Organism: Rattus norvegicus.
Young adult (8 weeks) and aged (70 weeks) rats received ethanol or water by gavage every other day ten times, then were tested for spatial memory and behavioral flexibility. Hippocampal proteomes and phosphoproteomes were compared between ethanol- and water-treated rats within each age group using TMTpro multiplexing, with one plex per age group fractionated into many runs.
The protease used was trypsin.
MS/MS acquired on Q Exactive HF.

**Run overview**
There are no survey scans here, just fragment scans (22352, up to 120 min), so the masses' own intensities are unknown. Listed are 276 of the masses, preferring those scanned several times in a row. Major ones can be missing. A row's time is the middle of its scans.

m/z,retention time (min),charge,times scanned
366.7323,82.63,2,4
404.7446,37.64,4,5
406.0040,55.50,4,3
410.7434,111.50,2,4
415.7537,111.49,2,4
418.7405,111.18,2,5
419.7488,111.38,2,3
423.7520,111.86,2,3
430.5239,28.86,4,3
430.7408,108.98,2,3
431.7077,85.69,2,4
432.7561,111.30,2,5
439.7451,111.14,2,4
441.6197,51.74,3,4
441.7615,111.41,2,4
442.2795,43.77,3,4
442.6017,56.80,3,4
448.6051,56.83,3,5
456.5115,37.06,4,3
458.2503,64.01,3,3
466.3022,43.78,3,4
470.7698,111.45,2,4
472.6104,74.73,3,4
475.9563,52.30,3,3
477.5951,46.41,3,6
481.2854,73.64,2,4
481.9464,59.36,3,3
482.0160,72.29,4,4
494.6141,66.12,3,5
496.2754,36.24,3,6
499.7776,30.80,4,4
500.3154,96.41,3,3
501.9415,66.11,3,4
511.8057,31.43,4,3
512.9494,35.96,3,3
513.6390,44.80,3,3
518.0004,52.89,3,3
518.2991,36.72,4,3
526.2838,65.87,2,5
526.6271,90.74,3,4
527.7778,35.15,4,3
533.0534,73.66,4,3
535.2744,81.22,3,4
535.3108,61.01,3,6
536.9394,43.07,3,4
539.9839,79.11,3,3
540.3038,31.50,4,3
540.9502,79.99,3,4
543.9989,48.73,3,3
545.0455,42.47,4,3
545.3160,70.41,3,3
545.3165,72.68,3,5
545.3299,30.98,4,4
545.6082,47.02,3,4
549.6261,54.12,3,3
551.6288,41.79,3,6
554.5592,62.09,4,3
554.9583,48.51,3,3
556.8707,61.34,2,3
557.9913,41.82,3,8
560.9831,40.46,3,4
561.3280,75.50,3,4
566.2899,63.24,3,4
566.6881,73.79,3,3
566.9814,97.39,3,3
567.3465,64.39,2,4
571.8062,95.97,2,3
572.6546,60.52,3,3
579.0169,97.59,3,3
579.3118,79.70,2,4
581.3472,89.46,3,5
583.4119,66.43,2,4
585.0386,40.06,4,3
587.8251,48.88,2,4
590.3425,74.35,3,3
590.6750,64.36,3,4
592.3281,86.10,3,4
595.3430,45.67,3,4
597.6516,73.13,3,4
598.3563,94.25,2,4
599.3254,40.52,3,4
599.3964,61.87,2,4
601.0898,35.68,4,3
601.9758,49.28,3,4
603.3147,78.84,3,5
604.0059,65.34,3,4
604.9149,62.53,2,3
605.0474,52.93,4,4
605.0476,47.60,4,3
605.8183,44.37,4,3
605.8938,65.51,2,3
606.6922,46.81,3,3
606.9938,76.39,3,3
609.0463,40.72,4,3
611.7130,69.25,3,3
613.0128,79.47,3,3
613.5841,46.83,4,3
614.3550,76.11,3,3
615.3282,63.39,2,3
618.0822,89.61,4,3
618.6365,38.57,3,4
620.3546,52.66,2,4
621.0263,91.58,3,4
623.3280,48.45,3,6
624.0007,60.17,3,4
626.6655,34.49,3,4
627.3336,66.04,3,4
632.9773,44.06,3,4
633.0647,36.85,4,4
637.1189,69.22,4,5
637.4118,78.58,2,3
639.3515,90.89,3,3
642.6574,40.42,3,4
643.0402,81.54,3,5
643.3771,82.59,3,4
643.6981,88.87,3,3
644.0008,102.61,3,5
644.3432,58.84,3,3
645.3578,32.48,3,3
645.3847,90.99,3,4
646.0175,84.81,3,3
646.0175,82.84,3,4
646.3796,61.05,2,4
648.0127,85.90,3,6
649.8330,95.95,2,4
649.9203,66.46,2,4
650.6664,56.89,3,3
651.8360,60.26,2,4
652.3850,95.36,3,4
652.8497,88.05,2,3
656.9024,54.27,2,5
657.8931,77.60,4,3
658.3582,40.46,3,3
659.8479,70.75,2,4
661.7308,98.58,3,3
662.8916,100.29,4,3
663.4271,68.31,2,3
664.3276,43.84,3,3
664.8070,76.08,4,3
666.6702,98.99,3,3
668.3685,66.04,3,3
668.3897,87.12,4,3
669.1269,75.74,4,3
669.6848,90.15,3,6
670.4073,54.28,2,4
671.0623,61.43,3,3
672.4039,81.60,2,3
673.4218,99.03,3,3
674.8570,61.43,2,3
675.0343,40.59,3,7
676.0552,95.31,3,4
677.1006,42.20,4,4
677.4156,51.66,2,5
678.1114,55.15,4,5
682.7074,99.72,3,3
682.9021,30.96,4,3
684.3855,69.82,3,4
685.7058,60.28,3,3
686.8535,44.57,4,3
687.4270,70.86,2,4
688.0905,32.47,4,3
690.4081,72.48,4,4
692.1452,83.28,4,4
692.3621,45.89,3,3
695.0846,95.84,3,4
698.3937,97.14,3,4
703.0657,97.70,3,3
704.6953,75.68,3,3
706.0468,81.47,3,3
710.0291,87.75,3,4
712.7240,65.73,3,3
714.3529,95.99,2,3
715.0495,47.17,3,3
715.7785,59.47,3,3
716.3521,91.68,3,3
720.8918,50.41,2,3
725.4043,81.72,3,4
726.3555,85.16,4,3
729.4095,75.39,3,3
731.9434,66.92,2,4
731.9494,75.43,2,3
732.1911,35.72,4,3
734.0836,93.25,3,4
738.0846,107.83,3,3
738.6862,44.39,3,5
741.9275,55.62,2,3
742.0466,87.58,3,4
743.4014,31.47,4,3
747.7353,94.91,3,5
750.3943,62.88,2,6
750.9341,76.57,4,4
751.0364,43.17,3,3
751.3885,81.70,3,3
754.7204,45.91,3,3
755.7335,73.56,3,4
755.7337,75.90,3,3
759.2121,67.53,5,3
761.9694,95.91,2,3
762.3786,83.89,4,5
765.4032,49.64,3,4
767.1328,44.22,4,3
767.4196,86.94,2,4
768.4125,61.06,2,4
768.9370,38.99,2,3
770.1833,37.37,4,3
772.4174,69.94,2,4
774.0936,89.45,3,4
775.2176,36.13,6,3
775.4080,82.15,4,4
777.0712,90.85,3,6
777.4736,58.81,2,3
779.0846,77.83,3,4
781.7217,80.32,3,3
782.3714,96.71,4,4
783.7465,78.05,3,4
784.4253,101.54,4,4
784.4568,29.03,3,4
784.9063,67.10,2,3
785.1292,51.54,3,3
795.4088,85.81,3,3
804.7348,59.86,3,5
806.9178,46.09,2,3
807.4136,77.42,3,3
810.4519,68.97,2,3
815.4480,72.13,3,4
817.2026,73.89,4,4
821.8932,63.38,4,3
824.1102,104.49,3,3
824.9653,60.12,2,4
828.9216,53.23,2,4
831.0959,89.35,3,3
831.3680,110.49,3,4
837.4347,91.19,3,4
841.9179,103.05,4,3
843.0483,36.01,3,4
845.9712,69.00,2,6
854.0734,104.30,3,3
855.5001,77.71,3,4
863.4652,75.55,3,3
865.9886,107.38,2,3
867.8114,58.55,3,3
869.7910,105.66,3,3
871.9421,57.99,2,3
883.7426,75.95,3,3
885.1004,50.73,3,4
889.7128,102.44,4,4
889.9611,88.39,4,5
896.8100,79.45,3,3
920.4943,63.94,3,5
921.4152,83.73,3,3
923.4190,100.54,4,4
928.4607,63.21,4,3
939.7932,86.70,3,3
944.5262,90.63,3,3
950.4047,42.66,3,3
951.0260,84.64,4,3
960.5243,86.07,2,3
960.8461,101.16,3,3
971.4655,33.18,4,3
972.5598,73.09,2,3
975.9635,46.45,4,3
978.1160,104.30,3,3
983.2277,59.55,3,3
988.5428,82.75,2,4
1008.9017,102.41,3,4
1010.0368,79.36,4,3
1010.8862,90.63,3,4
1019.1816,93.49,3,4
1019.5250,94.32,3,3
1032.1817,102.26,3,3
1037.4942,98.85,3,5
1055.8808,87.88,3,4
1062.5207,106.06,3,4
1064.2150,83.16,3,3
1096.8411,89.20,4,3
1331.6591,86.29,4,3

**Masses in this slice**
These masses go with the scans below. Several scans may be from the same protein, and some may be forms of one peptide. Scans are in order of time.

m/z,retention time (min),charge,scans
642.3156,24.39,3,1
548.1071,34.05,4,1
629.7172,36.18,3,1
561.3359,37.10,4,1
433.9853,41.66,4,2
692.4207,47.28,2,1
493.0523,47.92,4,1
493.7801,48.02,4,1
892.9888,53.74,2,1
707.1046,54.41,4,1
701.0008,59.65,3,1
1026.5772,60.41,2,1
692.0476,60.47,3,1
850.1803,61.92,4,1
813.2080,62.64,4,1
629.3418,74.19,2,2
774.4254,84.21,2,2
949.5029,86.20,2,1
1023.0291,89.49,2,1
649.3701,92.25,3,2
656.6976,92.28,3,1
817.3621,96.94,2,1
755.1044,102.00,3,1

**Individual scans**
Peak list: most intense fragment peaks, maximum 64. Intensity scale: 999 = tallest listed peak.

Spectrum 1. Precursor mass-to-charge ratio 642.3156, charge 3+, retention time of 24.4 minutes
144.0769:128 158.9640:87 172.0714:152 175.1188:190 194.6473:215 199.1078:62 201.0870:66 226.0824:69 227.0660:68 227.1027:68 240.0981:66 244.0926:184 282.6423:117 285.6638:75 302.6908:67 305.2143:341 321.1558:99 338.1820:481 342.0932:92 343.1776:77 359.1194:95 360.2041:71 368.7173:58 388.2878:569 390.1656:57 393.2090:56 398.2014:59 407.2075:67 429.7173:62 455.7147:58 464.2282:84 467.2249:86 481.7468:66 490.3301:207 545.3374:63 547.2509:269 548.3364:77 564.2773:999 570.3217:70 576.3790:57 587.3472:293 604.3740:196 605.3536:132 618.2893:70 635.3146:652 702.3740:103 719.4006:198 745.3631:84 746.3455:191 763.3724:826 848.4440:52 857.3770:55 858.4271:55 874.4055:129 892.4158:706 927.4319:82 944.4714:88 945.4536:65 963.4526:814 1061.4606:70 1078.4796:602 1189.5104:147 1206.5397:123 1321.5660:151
Fragment assignments:
a2 144.0769
b2 172.0714
y1 175.1188
internal-PE-CO 199.1078
internal-AE 201.0870
internal-PE 227.1027
internal-DQ 244.0926
y4++ 282.6423
b3++ 302.6908
intact tag 305.2143
y2-NH3 321.1558
y2 338.1820
internal-DQD 359.1194
b4++ 360.2041
internal-PEY 390.1656
y3 467.2249
b6++ 481.7468
internal-GK(+304.21) 490.3301
y4-NH3 547.2509
internal-K(+304.21)D 548.3364
y4 564.2773
a3 576.3790
b3-NH3 587.3472
b3 604.3740
internal-GK(+304.21)D 605.3536
y5-NH3 618.2893
y5 635.3146
b4-NH3 702.3740
b4 719.4006
y6-H2O 745.3631
y6-NH3 746.3455
y6 763.3724
y7-H2O 874.4055
y7 892.4158
b6-H2O 944.4714
b6-NH3 945.4536
y8 963.4526
y9-NH3 1061.4606
y9 1078.4796
y10-NH3 1189.5104
y10 1206.5397
y11 1321.5660
Leading candidate: NGK(+304.21)DQDAEQAPEYR, 99%
Source protein: Myelin-oligodendrocyte glycoprotein (Mog, Q63345)

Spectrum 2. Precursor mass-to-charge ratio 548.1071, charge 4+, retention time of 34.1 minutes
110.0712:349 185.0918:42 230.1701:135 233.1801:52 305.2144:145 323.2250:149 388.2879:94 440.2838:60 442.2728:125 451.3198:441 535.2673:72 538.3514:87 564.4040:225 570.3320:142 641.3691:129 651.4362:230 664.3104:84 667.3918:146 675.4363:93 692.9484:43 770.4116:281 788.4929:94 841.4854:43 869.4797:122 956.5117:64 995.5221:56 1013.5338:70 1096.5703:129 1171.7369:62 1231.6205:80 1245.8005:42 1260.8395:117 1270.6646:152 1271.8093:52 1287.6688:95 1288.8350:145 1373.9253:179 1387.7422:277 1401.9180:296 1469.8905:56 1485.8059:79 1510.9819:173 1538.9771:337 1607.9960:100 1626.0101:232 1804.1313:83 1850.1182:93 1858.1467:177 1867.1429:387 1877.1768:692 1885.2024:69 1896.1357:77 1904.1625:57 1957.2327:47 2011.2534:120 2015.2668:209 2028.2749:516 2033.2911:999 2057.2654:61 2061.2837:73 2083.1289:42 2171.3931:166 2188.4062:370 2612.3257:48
Fragment assignments:
H immonium 110.0712
intact tag 305.2144
y1 451.3198
y2 564.4040
y3 651.4362
b7-NH3++ 692.9484
y4 788.4929
a6 1260.8395
b6-NH3 1271.8093
b6 1288.8350
a7 1373.9253
b7 1401.9180
a8 1510.9819
b8 1538.9771
b9-H2O 1607.9960
b9 1626.0101
Leading candidate: (+304.21)-QK(+304.21)RPAVLHSLK(+304.21), 99%
Source protein: Syntaxin-binding protein 5 (Stxbp5, Q9WU70)

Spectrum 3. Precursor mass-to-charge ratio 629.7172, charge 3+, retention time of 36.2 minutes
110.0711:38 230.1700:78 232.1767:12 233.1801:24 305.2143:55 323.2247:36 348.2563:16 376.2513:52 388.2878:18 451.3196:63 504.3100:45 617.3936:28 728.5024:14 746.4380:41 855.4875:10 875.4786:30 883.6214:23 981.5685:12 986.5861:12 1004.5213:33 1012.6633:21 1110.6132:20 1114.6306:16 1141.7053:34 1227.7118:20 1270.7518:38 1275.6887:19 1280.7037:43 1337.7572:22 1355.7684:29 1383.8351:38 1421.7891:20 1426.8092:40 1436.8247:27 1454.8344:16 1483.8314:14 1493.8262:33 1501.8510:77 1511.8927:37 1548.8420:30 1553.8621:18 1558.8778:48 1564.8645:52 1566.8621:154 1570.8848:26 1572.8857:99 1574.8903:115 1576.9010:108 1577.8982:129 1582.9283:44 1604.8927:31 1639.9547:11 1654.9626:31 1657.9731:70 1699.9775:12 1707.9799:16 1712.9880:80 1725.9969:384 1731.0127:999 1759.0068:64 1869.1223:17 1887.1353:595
Fragment assignments:
intact tag 305.2143
a1 348.2563
b1 376.2513
y1 451.3196
b2 504.3100
b3 617.3936
b4 746.4380
b5 875.4786
y2 883.6214
b6 1004.5213
y3 1012.6633
y4 1141.7053
y5 1270.7518
y6 1383.8351
b7 1436.8247
y7 1511.8927
parent 1887.1353
Leading candidate: (+304.21)-AQIEEEK(+304.21)K(+304.21), 55%; alternatively (+304.21)-AQLEEEK(+304.21)K(+304.21), 35%
Source protein: N(alpha)-acetyltransferase 15, NatA auxiliary subunit (Naa15, D3ZD89) (or a close relative)

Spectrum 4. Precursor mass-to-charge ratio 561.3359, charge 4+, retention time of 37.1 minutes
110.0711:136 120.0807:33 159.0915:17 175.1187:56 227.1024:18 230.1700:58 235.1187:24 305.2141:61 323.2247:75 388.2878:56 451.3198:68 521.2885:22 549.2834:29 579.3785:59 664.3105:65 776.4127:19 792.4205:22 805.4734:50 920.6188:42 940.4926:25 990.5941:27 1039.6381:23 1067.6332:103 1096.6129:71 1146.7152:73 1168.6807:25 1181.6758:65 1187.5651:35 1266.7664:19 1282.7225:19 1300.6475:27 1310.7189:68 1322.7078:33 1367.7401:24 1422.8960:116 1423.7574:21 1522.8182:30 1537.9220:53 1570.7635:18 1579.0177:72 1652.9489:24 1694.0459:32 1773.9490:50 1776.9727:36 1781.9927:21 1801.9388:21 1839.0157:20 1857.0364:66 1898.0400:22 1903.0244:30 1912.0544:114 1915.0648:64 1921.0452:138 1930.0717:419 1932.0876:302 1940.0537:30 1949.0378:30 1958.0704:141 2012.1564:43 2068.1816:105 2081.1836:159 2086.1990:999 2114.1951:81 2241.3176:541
Fragment assignments:
y1 175.1187
intact tag 305.2141
a2 521.2885
b2 549.2834
b3 664.3105
y5 920.6188
b4 1096.6129
y7 1146.7152
b6 1322.7078
b7 1423.7574
b8 1522.8182
y8 1579.0177
y9 1694.0459
Leading candidate: (+304.21)-EDDK(+304.21)PETVIK(+304.21)R, 90%
Source protein: GTP:AMP phosphotransferase AK3, mitochondrial (Ak3, P29411)

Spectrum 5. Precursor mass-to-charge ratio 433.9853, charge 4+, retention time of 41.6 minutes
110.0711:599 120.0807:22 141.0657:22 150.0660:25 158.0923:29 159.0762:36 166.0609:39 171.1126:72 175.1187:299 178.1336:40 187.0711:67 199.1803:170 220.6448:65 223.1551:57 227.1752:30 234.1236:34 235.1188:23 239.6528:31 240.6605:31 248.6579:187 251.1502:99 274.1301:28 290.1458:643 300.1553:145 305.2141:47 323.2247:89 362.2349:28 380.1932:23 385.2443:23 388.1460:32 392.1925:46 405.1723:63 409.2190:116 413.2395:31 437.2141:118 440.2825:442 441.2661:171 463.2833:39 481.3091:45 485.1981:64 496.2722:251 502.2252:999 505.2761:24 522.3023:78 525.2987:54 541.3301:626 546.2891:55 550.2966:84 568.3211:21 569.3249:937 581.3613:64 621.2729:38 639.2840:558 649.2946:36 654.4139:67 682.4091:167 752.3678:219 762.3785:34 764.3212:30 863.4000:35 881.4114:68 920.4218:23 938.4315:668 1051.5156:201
Fragment assignments:
H immonium 110.0711
y1-NH3 158.0923
internal-GE-CO 159.0762
internal-IG 171.1126
y1 175.1187
internal-GE 187.0711
internal-II-CO 199.1803
internal-LH-CO 223.1551
internal-II 227.1752
internal-HP 235.1188
internal-LH 251.1502
y2 290.1458
internal-IGE 300.1553
intact tag 305.2141
internal-ELH 380.1932
y3-NH3 388.1460
y3 405.1723
internal-IIGE 413.2395
internal-GELH 437.2141
y4-NH3 485.1981
y4 502.2252
a2 541.3301
b2 569.3249
y5-H2O 621.2729
y5 639.2840
a3 654.4139
b3 682.4091
y6 752.3678
y7-H2O 863.4000
y7 881.4114
y8-H2O 920.4218
y8 938.4315
y9 1051.5156
Leading candidate: (+304.21)-TYIIGELHPDDR, 99%
Source protein: Cytochrome b5 (Cyb5a, P00173)

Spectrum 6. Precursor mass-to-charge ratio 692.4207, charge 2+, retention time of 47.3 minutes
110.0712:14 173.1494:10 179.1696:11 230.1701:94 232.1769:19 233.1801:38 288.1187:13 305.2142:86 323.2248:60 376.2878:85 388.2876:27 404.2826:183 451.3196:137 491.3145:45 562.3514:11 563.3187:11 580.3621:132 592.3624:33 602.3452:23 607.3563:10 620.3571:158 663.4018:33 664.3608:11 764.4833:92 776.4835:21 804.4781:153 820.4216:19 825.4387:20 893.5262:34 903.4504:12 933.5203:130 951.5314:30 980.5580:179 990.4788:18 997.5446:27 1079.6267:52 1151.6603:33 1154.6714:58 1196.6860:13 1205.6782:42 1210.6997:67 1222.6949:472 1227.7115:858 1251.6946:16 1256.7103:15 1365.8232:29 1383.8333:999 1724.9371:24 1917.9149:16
Fragment assignments:
internal-SEA 288.1187
intact tag 305.2142
a1 376.2878
b1 404.2826
y1 451.3196
b2 491.3145
y2-H2O 562.3514
y2 580.3621
a3 592.3624
b3-H2O 602.3452
b3 620.3571
y4 764.4833
a5 776.4835
b5 804.4781
y5 893.5262
b6 933.5203
y6 980.5580
parent 1383.8333
Leading candidate: (+304.21)-VSEAIEK(+304.21), 99%
Source protein: Serine/threonine-protein phosphatase 2A activator (Ptpa, F7FF51)

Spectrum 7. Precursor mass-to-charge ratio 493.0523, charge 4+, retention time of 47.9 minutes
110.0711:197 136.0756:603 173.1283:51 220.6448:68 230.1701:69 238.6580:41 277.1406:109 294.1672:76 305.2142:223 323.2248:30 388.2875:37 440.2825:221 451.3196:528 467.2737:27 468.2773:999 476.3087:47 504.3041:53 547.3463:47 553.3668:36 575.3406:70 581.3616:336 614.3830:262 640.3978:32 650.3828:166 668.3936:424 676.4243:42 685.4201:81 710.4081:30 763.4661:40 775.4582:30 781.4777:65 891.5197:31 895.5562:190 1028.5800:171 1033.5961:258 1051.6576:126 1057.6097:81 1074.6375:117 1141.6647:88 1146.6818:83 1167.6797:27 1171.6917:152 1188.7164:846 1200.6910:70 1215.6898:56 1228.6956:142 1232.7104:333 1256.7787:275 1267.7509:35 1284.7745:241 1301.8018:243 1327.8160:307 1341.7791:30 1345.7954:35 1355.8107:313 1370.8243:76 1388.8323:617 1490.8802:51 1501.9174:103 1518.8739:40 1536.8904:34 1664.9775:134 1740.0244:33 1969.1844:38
Fragment assignments:
H immonium 110.0711
Y immonium 136.0756
internal-HR 294.1672
intact tag 305.2142
a1 440.2825
y1 451.3196
b1 468.2773
internal-IHRP 504.3041
a2 553.3668
b2 581.3616
y2 614.3830
a3 640.3978
b3-H2O 650.3828
b3 668.3936
y3 685.4201
b4-H2O 763.4661
b4 781.4777
y5 895.5562
y6 1051.6576
b6-NH3 1057.6097
b6 1074.6375
b7 1171.6917
y7 1188.7164
a8 1256.7787
b8-NH3 1267.7509
b8 1284.7745
y8 1301.8018
a9 1327.8160
b9 1355.8107
y9-H2O 1370.8243
y9 1388.8323
a10 1490.8802
y10 1501.9174
b10 1518.8739
parent 1969.1844
Leading candidate: (+304.21)-YISIHRPLAYK(+304.21), 99%
Source protein: Cannabinoid receptor 1 (Cnr1, P20272)

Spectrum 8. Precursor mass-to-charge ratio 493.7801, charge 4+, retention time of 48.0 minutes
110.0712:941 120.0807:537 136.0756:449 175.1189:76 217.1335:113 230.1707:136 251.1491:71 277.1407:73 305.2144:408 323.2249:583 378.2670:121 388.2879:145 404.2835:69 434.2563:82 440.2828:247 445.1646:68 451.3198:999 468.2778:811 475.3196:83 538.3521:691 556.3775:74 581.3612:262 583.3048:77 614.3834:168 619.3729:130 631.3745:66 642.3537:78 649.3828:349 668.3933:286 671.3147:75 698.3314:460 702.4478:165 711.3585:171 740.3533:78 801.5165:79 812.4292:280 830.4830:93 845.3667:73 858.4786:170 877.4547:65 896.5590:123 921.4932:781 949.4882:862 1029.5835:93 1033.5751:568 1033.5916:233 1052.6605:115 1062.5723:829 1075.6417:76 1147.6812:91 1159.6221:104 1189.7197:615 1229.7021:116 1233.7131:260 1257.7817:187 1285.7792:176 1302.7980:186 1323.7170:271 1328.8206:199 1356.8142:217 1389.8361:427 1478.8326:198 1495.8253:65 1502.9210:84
Fragment assignments:
H immonium 110.0712
F immonium 120.0807
intact tag 305.2144
b1 404.2835
internal-FC(+57.02)H 445.1646
y1 451.3198
y2 538.3521
y3-NH3 649.3828
b4 812.4292
a5 921.4932
b5 949.4882
b6 1062.5723
b7 1159.6221
Leading candidate: (+304.21)-VTFC(+57.02)HLPFQSK(+304.21), 99%
Source protein: Syntaxin-binding protein 5 (Stxbp5, Q9WU70)

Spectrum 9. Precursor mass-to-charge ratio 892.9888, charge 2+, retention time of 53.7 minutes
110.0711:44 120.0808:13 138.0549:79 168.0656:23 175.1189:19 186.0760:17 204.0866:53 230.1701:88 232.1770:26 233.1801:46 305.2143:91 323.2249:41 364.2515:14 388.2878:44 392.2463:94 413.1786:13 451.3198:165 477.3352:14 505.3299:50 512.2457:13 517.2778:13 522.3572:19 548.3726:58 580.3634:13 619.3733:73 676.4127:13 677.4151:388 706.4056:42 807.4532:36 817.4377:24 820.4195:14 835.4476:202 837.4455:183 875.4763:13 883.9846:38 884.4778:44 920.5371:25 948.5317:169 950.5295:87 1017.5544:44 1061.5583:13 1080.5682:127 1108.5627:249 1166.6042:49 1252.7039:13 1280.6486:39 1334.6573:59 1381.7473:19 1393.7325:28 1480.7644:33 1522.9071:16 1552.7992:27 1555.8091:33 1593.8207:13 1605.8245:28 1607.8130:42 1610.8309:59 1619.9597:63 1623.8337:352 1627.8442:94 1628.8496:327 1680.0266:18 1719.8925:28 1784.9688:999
Fragment assignments:
intact tag 305.2143
a1 364.2515
b1 392.2463
y1 451.3198
a2 477.3352
b2 505.3299
y2 580.3634
b3 619.3733
y3 677.4151
b4 706.4056
a5 807.4532
b5-H2O 817.4377
y4-NH3 820.4195
b5 835.4476
y4 837.4455
parent-H2O++ 883.9846
parent-NH3++ 884.4778
a6 920.5371
b6 948.5317
y5 950.5295
y6-H2O 1061.5583
a7 1080.5682
b7 1108.5627
y7 1166.6042
y8 1280.6486
b9 1334.6573
y9 1393.7325
parent 1784.9688
Leading candidate: (+304.21)-SLNSELC(+57.02)PEK(+304.21), 99%
Source protein: Prickle-like protein 1 (Prickle1, Q71QF9)

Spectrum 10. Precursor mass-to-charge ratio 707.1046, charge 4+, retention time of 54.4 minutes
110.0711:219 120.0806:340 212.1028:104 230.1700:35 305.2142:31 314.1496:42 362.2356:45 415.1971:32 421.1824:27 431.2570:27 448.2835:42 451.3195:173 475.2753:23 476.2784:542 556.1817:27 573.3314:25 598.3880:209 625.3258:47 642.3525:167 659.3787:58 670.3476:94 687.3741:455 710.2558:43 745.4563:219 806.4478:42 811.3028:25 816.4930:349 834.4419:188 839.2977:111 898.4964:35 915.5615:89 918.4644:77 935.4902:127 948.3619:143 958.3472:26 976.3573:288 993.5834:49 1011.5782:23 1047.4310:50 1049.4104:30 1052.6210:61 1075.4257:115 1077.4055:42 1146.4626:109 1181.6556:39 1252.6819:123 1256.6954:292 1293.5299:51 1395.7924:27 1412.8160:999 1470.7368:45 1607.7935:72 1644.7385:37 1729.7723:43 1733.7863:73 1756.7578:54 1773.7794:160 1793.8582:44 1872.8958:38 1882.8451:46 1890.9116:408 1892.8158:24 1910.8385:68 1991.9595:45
Fragment assignments:
H immonium 110.0711
F immonium 120.0806
internal-NP 212.1028
intact tag 305.2142
b1 362.2356
internal-PGEH 421.1824
a2 448.2835
y1 451.3195
b2 476.2784
internal-EHC(+57.02)E 556.1817
b3 573.3314
y2 598.3880
a4 659.3787
b4-NH3 670.3476
b4 687.3741
internal-PGEHC(+57.02)E 710.2558
y3 745.4563
a5 806.4478
y4 816.4930
b5 834.4419
y5 915.5615
b6-NH3 918.4644
b6 935.4902
y6 1052.6210
y7 1181.6556
y9 1470.7368
y10 1607.7935
b12 1644.7385
b13-NH3 1756.7578
b13 1773.7794
y12 1793.8582
y13-H2O 1872.8958
a14 1882.8451
y13 1890.9116
b14-H2O 1892.8158
b14 1910.8385
y14 1991.9595
Leading candidate: (+304.21)-GNPNFTPGEHC(+57.02)EEHVAFFK(+304.21), 99%
Source protein: Regulator of MON1-CCZ1 complex (Rmc1, Q5PPI8)

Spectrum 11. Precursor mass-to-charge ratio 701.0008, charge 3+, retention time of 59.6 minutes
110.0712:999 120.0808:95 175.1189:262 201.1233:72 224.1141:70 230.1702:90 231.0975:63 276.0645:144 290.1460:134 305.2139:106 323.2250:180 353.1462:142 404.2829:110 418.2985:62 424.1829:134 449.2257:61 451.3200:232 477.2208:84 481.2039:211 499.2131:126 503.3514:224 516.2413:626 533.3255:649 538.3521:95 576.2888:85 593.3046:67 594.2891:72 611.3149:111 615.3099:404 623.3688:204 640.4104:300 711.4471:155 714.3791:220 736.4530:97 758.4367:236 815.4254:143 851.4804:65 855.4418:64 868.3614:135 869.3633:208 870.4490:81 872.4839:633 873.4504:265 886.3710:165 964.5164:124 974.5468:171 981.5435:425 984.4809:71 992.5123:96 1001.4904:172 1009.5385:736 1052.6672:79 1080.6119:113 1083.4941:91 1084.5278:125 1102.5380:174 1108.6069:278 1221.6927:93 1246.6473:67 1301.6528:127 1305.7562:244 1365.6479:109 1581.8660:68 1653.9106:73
Fragment assignments:
y1 175.1189
y2 290.1460
b4-NH3 353.1462
b5-NH3 424.1829
b6-NH3 481.2039
y4-NH3 499.2131
y4 516.2413
b7-H2O 593.3046
b7-NH3 594.2891
b7 611.3149
y5 615.3099
y6 714.3791
y7 815.4254
b9-H2O 868.3614
b9 886.3710
y9 1001.4904
y10-H2O 1084.5278
y10 1102.5380
Leading candidate: QPSGAGLC(+57.02)DITEGTVVPEDR, 99%
Source protein: Syntaxin-binding protein 5 (Stxbp5, Q9WU70)

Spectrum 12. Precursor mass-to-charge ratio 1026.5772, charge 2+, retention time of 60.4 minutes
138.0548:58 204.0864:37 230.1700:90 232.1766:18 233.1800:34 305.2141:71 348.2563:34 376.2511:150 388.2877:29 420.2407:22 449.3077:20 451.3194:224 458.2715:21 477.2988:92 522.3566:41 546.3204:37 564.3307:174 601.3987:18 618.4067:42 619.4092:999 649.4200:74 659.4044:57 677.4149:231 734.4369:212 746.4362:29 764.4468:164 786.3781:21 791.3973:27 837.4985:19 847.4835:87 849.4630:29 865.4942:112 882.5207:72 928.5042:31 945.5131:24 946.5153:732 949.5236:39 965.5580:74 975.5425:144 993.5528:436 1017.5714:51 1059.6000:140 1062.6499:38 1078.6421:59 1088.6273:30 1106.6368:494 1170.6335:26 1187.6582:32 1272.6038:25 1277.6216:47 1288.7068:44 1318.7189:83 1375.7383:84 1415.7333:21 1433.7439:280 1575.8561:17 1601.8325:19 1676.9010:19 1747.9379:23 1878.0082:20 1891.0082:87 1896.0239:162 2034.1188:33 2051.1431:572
Fragment assignments:
intact tag 305.2141
a1 348.2563
b1 376.2511
a2 449.3077
y1 451.3194
b2 477.2988
y2 522.3566
b3-H2O 546.3204
b3 564.3307
y3-H2O 601.3987
y3 619.4092
a4 649.4200
b4-H2O 659.4044
b4 677.4149
y4 734.4369
b5-H2O 746.4362
b5 764.4468
a6 837.4985
b6-H2O 847.4835
y5 849.4630
b6 865.4942
y6-H2O 928.5042
y6 946.5153
a7 965.5580
b7-H2O 975.5425
b7 993.5528
parent-H2O++ 1017.5714
y7 1059.6000
a8 1078.6421
b8-H2O 1088.6273
b8 1106.6368
y8-NH3 1170.6335
y8 1187.6582
y9 1288.7068
b10 1318.7189
y10 1375.7383
b11-H2O 1415.7333
b11 1433.7439
y12 1575.8561
b13 1601.8325
y13 1676.9010
Leading candidate: (+304.21)-ATSISTQLPDDPAK(+304.21), 99%
Source protein: Dynactin subunit 4 (Dctn4, Q9QUR2)

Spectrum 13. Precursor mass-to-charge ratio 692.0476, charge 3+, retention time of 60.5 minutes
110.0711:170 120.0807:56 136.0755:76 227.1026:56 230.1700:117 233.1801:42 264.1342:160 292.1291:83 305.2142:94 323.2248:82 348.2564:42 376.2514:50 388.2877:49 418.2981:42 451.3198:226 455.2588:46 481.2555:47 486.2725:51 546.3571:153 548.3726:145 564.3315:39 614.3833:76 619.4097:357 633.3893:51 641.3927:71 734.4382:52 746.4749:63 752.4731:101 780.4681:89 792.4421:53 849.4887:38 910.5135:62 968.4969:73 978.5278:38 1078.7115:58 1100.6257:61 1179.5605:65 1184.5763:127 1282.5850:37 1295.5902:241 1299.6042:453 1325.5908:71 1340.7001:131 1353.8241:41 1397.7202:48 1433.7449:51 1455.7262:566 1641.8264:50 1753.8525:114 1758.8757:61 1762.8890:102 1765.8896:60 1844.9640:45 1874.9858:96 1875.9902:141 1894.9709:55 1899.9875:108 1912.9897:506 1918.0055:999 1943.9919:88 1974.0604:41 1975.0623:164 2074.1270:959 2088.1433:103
Relative to scan 12, the neutral mass is about 21.98 Da heavier. Recurring here: that scan's b1, b3, y1, y3 and y4. Shifted by that mass: scan 12's b10 to 1340.7001, b11 to 1455.7262, y6 to 968.4969, y10 to 1397.7202.
Fragment assignments:
intact tag 305.2142
a1 348.2564
b1 376.2514
y1 451.3198
b3 564.3315
y3 619.4097
y4 734.4382
y6 968.4969
b10 1340.7001
y10 1397.7202
b11 1455.7262
parent 2074.1270
Leading candidate: (+304.21)-ATSISTQLPDDPAK(+304.21) and a sodium ion in place of a proton (+21.982 Da), position not fixed by the fragments, 90%
Source protein: Dynactin subunit 4 (Dctn4, Q9QUR2)

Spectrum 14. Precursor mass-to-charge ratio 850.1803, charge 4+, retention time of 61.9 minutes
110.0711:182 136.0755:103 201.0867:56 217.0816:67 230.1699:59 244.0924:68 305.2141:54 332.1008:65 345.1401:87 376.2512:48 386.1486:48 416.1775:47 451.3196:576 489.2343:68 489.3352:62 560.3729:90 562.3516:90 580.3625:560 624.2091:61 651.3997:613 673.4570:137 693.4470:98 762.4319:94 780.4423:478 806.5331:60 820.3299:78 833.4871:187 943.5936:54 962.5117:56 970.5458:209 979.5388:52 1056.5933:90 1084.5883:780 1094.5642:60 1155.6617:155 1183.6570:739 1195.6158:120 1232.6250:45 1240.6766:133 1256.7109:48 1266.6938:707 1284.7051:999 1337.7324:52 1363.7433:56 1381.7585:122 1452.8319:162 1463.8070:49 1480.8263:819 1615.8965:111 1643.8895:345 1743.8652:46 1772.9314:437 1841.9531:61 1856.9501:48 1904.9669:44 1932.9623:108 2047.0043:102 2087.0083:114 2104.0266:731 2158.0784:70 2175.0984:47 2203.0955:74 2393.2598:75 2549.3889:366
Fragment assignments:
H immonium 110.0711
Y immonium 136.0755
internal-AE 201.0867
internal-TD 217.0816
internal-DQ 244.0924
intact tag 305.2141
internal-C(+57.02)NG 332.1008
internal-TDQ 345.1401
b1 376.2512
internal-TDQA 416.1775
y1 451.3196
internal-PVYE 489.2343
b2 489.3352
b3 560.3729
y2-H2O 562.3516
y2 580.3625
y3 651.3997
b4 673.4570
y4-H2O 762.4319
y4 780.4423
b5 833.4871
y6-NH3 962.5117
b6 970.5458
y6 979.5388
a7 1056.5933
b7 1084.5883
y7 1094.5642
a8 1155.6617
b8 1183.6570
y8 1195.6158
a9 1256.7109
b9-H2O 1266.6938
b9 1284.7051
b10-H2O 1363.7433
b10 1381.7585
a11 1452.8319
b11-NH3 1463.8070
b11 1480.8263
a12 1615.8965
b12 1643.8895
b13 1772.9314
a14 1904.9669
b14 1932.9623
b15 2047.0043
b16-NH3 2087.0083
b16 2104.0266
a17 2175.0984
b17 2203.0955
Leading candidate: (+304.21)-AIALC(+57.02)HNVTPVYEC(+57.02)NGVTDQAEAEK(+304.21), 99%
Source protein: Phospholipid-transporting ATPase (Atp9a, A0A8I6GI47)

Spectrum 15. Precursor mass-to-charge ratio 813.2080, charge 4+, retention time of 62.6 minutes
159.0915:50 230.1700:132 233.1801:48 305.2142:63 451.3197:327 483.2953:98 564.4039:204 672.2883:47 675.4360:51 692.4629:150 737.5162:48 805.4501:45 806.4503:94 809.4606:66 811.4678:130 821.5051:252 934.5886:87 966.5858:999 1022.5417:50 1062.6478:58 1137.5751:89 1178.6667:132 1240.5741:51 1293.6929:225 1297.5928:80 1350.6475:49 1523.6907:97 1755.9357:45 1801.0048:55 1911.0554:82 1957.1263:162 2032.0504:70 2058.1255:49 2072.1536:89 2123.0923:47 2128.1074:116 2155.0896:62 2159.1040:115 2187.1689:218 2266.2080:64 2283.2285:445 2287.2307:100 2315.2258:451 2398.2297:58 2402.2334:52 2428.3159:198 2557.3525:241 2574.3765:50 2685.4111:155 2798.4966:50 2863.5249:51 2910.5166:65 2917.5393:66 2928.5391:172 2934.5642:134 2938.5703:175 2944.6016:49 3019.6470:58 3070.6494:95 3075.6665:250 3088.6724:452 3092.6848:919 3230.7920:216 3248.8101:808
Fragment assignments:
intact tag 305.2142
y1 451.3197
y2 564.4039
y3-NH3 675.4360
y3 692.4629
b1 737.5162
y4 821.5051
y5 934.5886
b3 966.5858
y6 1062.6478
b5 1178.6667
b6 1293.6929
y11 1957.1263
y12 2072.1536
y13 2187.1689
y14-H2O 2266.2080
Leading candidate: (+304.21)-K(+304.21)NDPDDGK(+304.21)EFEQIEQLK(+304.21), 99%
Source protein: Embigin (Emb, O88775)

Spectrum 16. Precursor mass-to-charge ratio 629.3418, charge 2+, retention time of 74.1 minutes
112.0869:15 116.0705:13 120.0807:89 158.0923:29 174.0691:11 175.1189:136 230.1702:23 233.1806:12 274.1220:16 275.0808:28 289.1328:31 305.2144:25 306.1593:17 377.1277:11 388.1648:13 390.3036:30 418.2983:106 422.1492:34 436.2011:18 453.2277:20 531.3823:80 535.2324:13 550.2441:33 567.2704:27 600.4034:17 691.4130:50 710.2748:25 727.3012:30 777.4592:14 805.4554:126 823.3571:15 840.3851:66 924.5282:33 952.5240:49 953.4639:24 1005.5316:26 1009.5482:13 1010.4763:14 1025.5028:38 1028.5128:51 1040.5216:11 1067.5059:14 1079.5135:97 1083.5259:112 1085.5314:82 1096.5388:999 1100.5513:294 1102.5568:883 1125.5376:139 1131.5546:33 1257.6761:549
Fragment assignments:
R-NH3 immonium 112.0869
F immonium 120.0807
y1-NH3 158.0923
y1 175.1189
y2-NH3 289.1328
intact tag 305.2144
y2 306.1593
internal-LC(+57.02)N 388.1648
a1 390.3036
b1 418.2983
internal-C(+57.02)NF 422.1492
y3-NH3 436.2011
y3 453.2277
b2 531.3823
internal-LC(+57.02)NF 535.2324
y4-NH3 550.2441
y4 567.2704
b3 691.4130
y5-NH3 710.2748
y5 727.3012
a4 777.4592
b4 805.4554
y6-NH3 823.3571
y6 840.3851
a5 924.5282
b5 952.5240
parent 1257.6761
Leading candidate: (+304.21)-LLC(+57.02)NFMR, 99%
Source protein: Proteasome subunit alpha type-1 (Psma1, P18420)

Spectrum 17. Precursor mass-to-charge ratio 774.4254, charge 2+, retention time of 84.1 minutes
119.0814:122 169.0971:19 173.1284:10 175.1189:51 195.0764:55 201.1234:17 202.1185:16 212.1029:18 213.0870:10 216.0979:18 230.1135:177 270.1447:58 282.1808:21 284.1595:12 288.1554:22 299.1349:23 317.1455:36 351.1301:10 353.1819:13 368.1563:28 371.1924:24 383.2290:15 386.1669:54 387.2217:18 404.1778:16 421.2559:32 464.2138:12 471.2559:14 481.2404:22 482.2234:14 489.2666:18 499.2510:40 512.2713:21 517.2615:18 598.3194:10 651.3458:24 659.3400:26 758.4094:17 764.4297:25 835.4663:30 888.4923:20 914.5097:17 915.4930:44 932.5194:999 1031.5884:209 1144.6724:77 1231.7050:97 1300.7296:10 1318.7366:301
Fragment assignments: -
Leading candidate: unknown

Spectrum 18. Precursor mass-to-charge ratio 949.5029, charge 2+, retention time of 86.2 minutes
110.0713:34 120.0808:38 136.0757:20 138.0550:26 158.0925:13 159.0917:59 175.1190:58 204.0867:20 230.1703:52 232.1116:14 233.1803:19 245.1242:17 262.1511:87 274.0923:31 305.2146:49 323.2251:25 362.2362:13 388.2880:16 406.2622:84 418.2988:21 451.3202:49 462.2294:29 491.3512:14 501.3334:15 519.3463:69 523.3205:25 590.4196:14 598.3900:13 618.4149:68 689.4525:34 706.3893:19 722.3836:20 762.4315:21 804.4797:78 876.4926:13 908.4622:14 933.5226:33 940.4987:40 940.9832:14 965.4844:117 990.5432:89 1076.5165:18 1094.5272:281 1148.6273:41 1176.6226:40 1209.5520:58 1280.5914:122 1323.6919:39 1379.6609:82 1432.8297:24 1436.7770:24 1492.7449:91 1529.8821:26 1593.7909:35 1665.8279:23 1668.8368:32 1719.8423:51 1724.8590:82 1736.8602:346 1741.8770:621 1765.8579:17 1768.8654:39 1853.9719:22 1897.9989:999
Fragment assignments:
F immonium 120.0808
y1-NH3 158.0925
W immonium 159.0917
y1 175.1190
y2-NH3 245.1242
y2 262.1511
intact tag 305.2146
b1 406.2622
y4 462.2294
a2 491.3512
b2-H2O 501.3334
b2 519.3463
a3 590.4196
b3 618.4149
b4 689.4525
y6 722.3836
b5 804.4797
y7 908.4622
b6 933.5226
parent-H2O++ 940.4987
parent-NH3++ 940.9832
y8 965.4844
b7 990.5432
y9-H2O 1076.5165
y9 1094.5272
a8 1148.6273
b8 1176.6226
y10 1209.5520
y11 1280.5914
b9 1323.6919
y12 1379.6609
b10 1436.7770
y13 1492.7449
parent 1897.9989
Leading candidate: (+304.21)-TLVADEGWFIAESR, 99%
Source protein: Glycerophosphocholine cholinephosphodiesterase ENPP6 (Enpp6, B0BND0)

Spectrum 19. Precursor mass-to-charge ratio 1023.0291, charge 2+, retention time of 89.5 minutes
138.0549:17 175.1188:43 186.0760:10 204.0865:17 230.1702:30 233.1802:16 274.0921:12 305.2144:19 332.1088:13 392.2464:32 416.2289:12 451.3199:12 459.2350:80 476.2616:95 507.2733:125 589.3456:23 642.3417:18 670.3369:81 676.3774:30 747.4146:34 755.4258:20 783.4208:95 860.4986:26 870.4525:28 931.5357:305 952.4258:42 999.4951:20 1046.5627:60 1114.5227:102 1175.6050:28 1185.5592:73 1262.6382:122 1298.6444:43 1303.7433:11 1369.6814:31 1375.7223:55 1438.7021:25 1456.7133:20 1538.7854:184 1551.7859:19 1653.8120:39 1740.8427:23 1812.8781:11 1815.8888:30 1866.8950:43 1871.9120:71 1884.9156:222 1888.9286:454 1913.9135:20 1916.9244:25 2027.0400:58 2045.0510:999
Fragment assignments:
y1 175.1188
intact tag 305.2144
internal-SED 332.1088
b1 392.2464
y4-NH3 459.2350
y4 476.2616
b2 507.2733
y5 589.3456
a3 642.3417
b3 670.3369
y6 676.3774
y7 747.4146
a4 755.4258
b4 783.4208
y8 860.4986
b5 870.4525
y9 931.5357
b6 999.4951
y10 1046.5627
b7 1114.5227
y11 1175.6050
b8 1185.5592
y12 1262.6382
b9 1298.6444
b10 1369.6814
y13 1375.7223
b11-H2O 1438.7021
b11 1456.7133
y14 1538.7854
b12-H2O 1551.7859
y15 1653.8120
parent 2045.0510
Leading candidate: (+304.21)-SDYISEDALASLPGFR, 99%
Source protein: Glycerophosphocholine cholinephosphodiesterase ENPP6 (Enpp6, B0BND0)

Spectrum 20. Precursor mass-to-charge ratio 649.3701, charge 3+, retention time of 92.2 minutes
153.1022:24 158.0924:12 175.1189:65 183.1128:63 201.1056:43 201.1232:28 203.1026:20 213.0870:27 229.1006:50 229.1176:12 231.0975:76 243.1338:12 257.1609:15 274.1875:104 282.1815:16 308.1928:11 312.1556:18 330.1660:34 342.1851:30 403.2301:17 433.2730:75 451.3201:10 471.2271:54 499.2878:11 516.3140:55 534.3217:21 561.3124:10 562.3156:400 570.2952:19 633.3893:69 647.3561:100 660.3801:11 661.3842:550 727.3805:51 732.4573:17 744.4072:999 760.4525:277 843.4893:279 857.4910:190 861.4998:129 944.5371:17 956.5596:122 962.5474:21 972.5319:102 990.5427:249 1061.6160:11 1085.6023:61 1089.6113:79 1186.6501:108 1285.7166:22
Fragment assignments:
y1-NH3 158.0924
y1 175.1189
internal-VT-H2O 183.1128
internal-PM-CO 201.1056
internal-VT 201.1232
internal-TE-CO 203.1026
internal-TE-H2O 213.0870
internal-PM 229.1006
internal-EV 229.1176
internal-TE 231.0975
internal-LE 243.1338
y2-NH3 257.1609
y2 274.1875
internal-VTE-H2O 312.1556
internal-VTE 330.1660
internal-IPM 342.1851
y3 403.2301
b1 433.2730
internal-PMLE 471.2271
y4-NH3 499.2878
y4 516.3140
a2 534.3217
b2 562.3156
internal-PMLEV 570.2952
a3 633.3893
y5 647.3561
b3 661.3842
y6-NH3 727.3805
a4 732.4573
y6 744.4072
b4 760.4525
b5-H2O 843.4893
y7 857.4910
b5 861.4998
y8 956.5596
a6 962.5474
b6-H2O 972.5319
b6 990.5427
a7 1061.6160
y9 1085.6023
b7 1089.6113
y10 1186.6501
y11 1285.7166
Leading candidate: (+304.21)-QEVVTEVIPMLEVR, 99%
Source protein: Syntaxin-binding protein 5 (Stxbp5, Q9WU70)

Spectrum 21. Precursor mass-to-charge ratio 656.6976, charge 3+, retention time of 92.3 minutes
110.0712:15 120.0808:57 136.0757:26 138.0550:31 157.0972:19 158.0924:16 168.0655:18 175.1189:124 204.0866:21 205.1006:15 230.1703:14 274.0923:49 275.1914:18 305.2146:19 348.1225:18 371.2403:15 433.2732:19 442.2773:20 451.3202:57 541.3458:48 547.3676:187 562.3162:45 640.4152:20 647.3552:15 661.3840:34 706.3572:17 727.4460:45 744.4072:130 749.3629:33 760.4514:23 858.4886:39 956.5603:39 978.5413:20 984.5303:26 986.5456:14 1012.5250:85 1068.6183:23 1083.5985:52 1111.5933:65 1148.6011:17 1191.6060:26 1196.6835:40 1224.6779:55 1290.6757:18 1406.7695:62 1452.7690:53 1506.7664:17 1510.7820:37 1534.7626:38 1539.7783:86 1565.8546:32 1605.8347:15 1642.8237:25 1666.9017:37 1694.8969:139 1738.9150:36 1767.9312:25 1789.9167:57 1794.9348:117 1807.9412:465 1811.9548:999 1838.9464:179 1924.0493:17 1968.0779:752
Against scan 20, this peptide measures about 21.98 Da heavier. Shared peaks include scan 20's b1, b2, b3, b4, y1, y5, y6 and y8. Shifted by that mass: that scan's b6 to 1012.5250, b7 to 1111.5933.
Fragment assignments:
y1-NH3 158.0924
y1 175.1189
intact tag 305.2146
b1 433.2732
b2 562.3162
y5 647.3552
b3 661.3840
y6 744.4072
b4 760.4514
y8 956.5603
a6 984.5303
b6 1012.5250
a7 1083.5985
b7 1111.5933
y10-NH3 1191.6060
a8 1196.6835
b8 1224.6779
y11-NH3 1290.6757
y12 1406.7695
b10 1452.7690
b11 1565.8546
a12 1666.9017
b12 1694.8969
parent 1968.0779
Leading candidate: (+304.21)-QEVVTEVIPMLEVR plus a sodium ion in place of a proton (+21.982 Da), site not determined, 90%
Source protein: Syntaxin-binding protein 5 (Stxbp5, Q9WU70)

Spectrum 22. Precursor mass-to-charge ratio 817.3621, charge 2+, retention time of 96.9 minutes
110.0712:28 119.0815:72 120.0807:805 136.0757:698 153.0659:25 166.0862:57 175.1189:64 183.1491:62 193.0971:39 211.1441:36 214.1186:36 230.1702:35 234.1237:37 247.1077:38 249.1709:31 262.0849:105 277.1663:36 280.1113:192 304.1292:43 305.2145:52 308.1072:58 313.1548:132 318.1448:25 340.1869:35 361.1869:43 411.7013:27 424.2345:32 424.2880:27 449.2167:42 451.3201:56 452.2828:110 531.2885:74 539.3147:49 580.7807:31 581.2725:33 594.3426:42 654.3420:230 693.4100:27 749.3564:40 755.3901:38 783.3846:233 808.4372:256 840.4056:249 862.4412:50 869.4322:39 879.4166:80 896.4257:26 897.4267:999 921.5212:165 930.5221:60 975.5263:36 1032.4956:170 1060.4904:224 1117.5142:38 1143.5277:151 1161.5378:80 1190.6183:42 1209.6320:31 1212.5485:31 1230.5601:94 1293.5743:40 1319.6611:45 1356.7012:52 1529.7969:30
Fragment assignments:
F immonium 120.0807
Y immonium 136.0757
y1 166.0862
internal-TC(+57.02) 262.0849
internal-C(+57.02)F-CO 280.1113
intact tag 305.2145
internal-C(+57.02)F 308.1072
y2 313.1548
a1 424.2880
b1 452.2828
b2 539.3147
b3 654.3420
a4 755.3901
b4 783.3846
b5 840.4056
a6 869.4322
b6-H2O 879.4166
b6 897.4267
a7 1032.4956
b7 1060.4904
b8-H2O 1143.5277
b8 1161.5378
Leading candidate: (+304.21)-FSDEGGYTC(+57.02)FF, 99%
Source protein: Myelin-oligodendrocyte glycoprotein (Mog, Q63345)

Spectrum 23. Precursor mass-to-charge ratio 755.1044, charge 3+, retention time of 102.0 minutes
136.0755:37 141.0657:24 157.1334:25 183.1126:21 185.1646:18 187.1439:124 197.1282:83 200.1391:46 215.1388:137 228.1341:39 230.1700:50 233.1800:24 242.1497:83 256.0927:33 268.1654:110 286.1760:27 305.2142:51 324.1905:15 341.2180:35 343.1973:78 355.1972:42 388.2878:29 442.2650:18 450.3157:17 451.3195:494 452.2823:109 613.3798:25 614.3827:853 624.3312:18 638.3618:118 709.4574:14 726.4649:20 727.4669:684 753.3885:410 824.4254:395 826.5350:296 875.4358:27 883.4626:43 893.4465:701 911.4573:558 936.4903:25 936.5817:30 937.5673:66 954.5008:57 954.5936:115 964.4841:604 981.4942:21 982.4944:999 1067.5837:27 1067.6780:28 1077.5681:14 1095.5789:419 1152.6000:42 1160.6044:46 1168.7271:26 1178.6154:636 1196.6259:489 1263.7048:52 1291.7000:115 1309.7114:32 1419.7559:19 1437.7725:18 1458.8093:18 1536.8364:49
Fragment assignments:
Y immonium 136.0755
internal-IT-CO 187.1439
internal-IT-H2O 197.1282
internal-QV-CO 200.1391
internal-IT 215.1388
internal-QV 228.1341
internal-LQ 242.1497
internal-AIT-H2O 268.1654
internal-AIT 286.1760
intact tag 305.2142
internal-LQV 341.2180
internal-TLQ 343.1973
internal-TLQV 442.2650
y1 451.3195
b1 452.2823
y2 614.3827
b2 638.3618
y3-H2O 709.4574
y3 727.4669
b3 753.3885
b4 824.4254
y4 826.5350
a5 883.4626
b5-H2O 893.4465
b5 911.4573
y5-NH3 937.5673
a6 954.5008
y5 954.5936
b6-H2O 964.4841
b6 982.4944
a7 1067.5837
y6 1067.6780
b7-H2O 1077.5681
b7 1095.5789
y7 1168.7271
b8-H2O 1178.6154
b8 1196.6259
b9-H2O 1291.7000
b9 1309.7114
b10-H2O 1419.7559
b10 1437.7725
b11 1536.8364
Leading candidate: (+304.21)-FWDASAITLQVLYK(+304.21), 99%
Source protein: Syntaxin-binding protein 5 (Stxbp5, Q9WU70)

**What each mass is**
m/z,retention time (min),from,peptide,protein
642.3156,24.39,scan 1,NGK(+304.21)DQDAEQAPEYR,Mog
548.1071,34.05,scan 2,(+304.21)-QK(+304.21)RPAVLHSLK(+304.21),Stxbp5
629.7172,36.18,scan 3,(+304.21)-AQIEEEK(+304.21)K(+304.21) (I or L uncertain),Naa15 (or a close relative)
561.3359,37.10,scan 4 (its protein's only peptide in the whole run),(+304.21)-EDDK(+304.21)PETVIK(+304.21)R,Ak3 (rests on one peptide)
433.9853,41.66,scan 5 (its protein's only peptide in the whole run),(+304.21)-TYIIGELHPDDR,Cyb5a (rests on one peptide)
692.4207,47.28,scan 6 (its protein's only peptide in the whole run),(+304.21)-VSEAIEK(+304.21),Ptpa (rests on one peptide)
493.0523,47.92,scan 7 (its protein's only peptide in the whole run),(+304.21)-YISIHRPLAYK(+304.21),Cnr1 (rests on one peptide)
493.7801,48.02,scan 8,(+304.21)-VTFC(+57.02)HLPFQSK(+304.21),Stxbp5
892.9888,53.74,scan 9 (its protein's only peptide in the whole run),(+304.21)-SLNSELC(+57.02)PEK(+304.21),Prickle1 (rests on one peptide)
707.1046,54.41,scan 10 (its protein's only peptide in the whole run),(+304.21)-GNPNFTPGEHC(+57.02)EEHVAFFK(+304.21),Rmc1 (rests on one peptide)
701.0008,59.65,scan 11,QPSGAGLC(+57.02)DITEGTVVPEDR,Stxbp5
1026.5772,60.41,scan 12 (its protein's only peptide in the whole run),(+304.21)-ATSISTQLPDDPAK(+304.21),Dctn4 (rests on one peptide)
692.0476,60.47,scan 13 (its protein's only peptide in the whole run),(+304.21)-ATSISTQLPDDPAK(+304.21) with a sodium ion in place of a proton (+21.982 Da) (unlocalised),Dctn4 (rests on one peptide)
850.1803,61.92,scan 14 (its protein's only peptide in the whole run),(+304.21)-AIALC(+57.02)HNVTPVYEC(+57.02)NGVTDQAEAEK(+304.21),Atp9a (rests on one peptide)
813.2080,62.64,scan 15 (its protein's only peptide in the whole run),(+304.21)-K(+304.21)NDPDDGK(+304.21)EFEQIEQLK(+304.21),Emb (rests on one peptide)
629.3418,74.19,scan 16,(+304.21)-LLC(+57.02)NFMR,Psma1
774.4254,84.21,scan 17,unknown,-
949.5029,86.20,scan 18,(+304.21)-TLVADEGWFIAESR,Enpp6
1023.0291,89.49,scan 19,(+304.21)-SDYISEDALASLPGFR,Enpp6
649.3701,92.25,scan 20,(+304.21)-QEVVTEVIPMLEVR,Stxbp5
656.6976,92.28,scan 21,(+304.21)-QEVVTEVIPMLEVR with a sodium ion in place of a proton (+21.982 Da); the site is not settled,Stxbp5
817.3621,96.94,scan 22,(+304.21)-FSDEGGYTC(+57.02)FF,Mog
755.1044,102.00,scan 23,(+304.21)-FWDASAITLQVLYK(+304.21),Stxbp5

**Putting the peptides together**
- Scans 1 and 22: 2 peptides of Myelin-oligodendrocyte glycoprotein (Mog, Q63345). These scans cover residues 80-93 and 117-127 of its 245 residues.
- Scans 2, 8, 11, 20, 21 and 23: 5 peptides of Syntaxin-binding protein 5 (Stxbp5, Q9WU70). These scans cover residues 130-140, 146-156, 463-476, 534-547 and 691-710 of its 1152 residues.
- Scans 18 and 19: 2 peptides of Glycerophosphocholine cholinephosphodiesterase ENPP6 (Enpp6, B0BND0). These scans cover residues 36-51 and 320-333 of its 440 residues.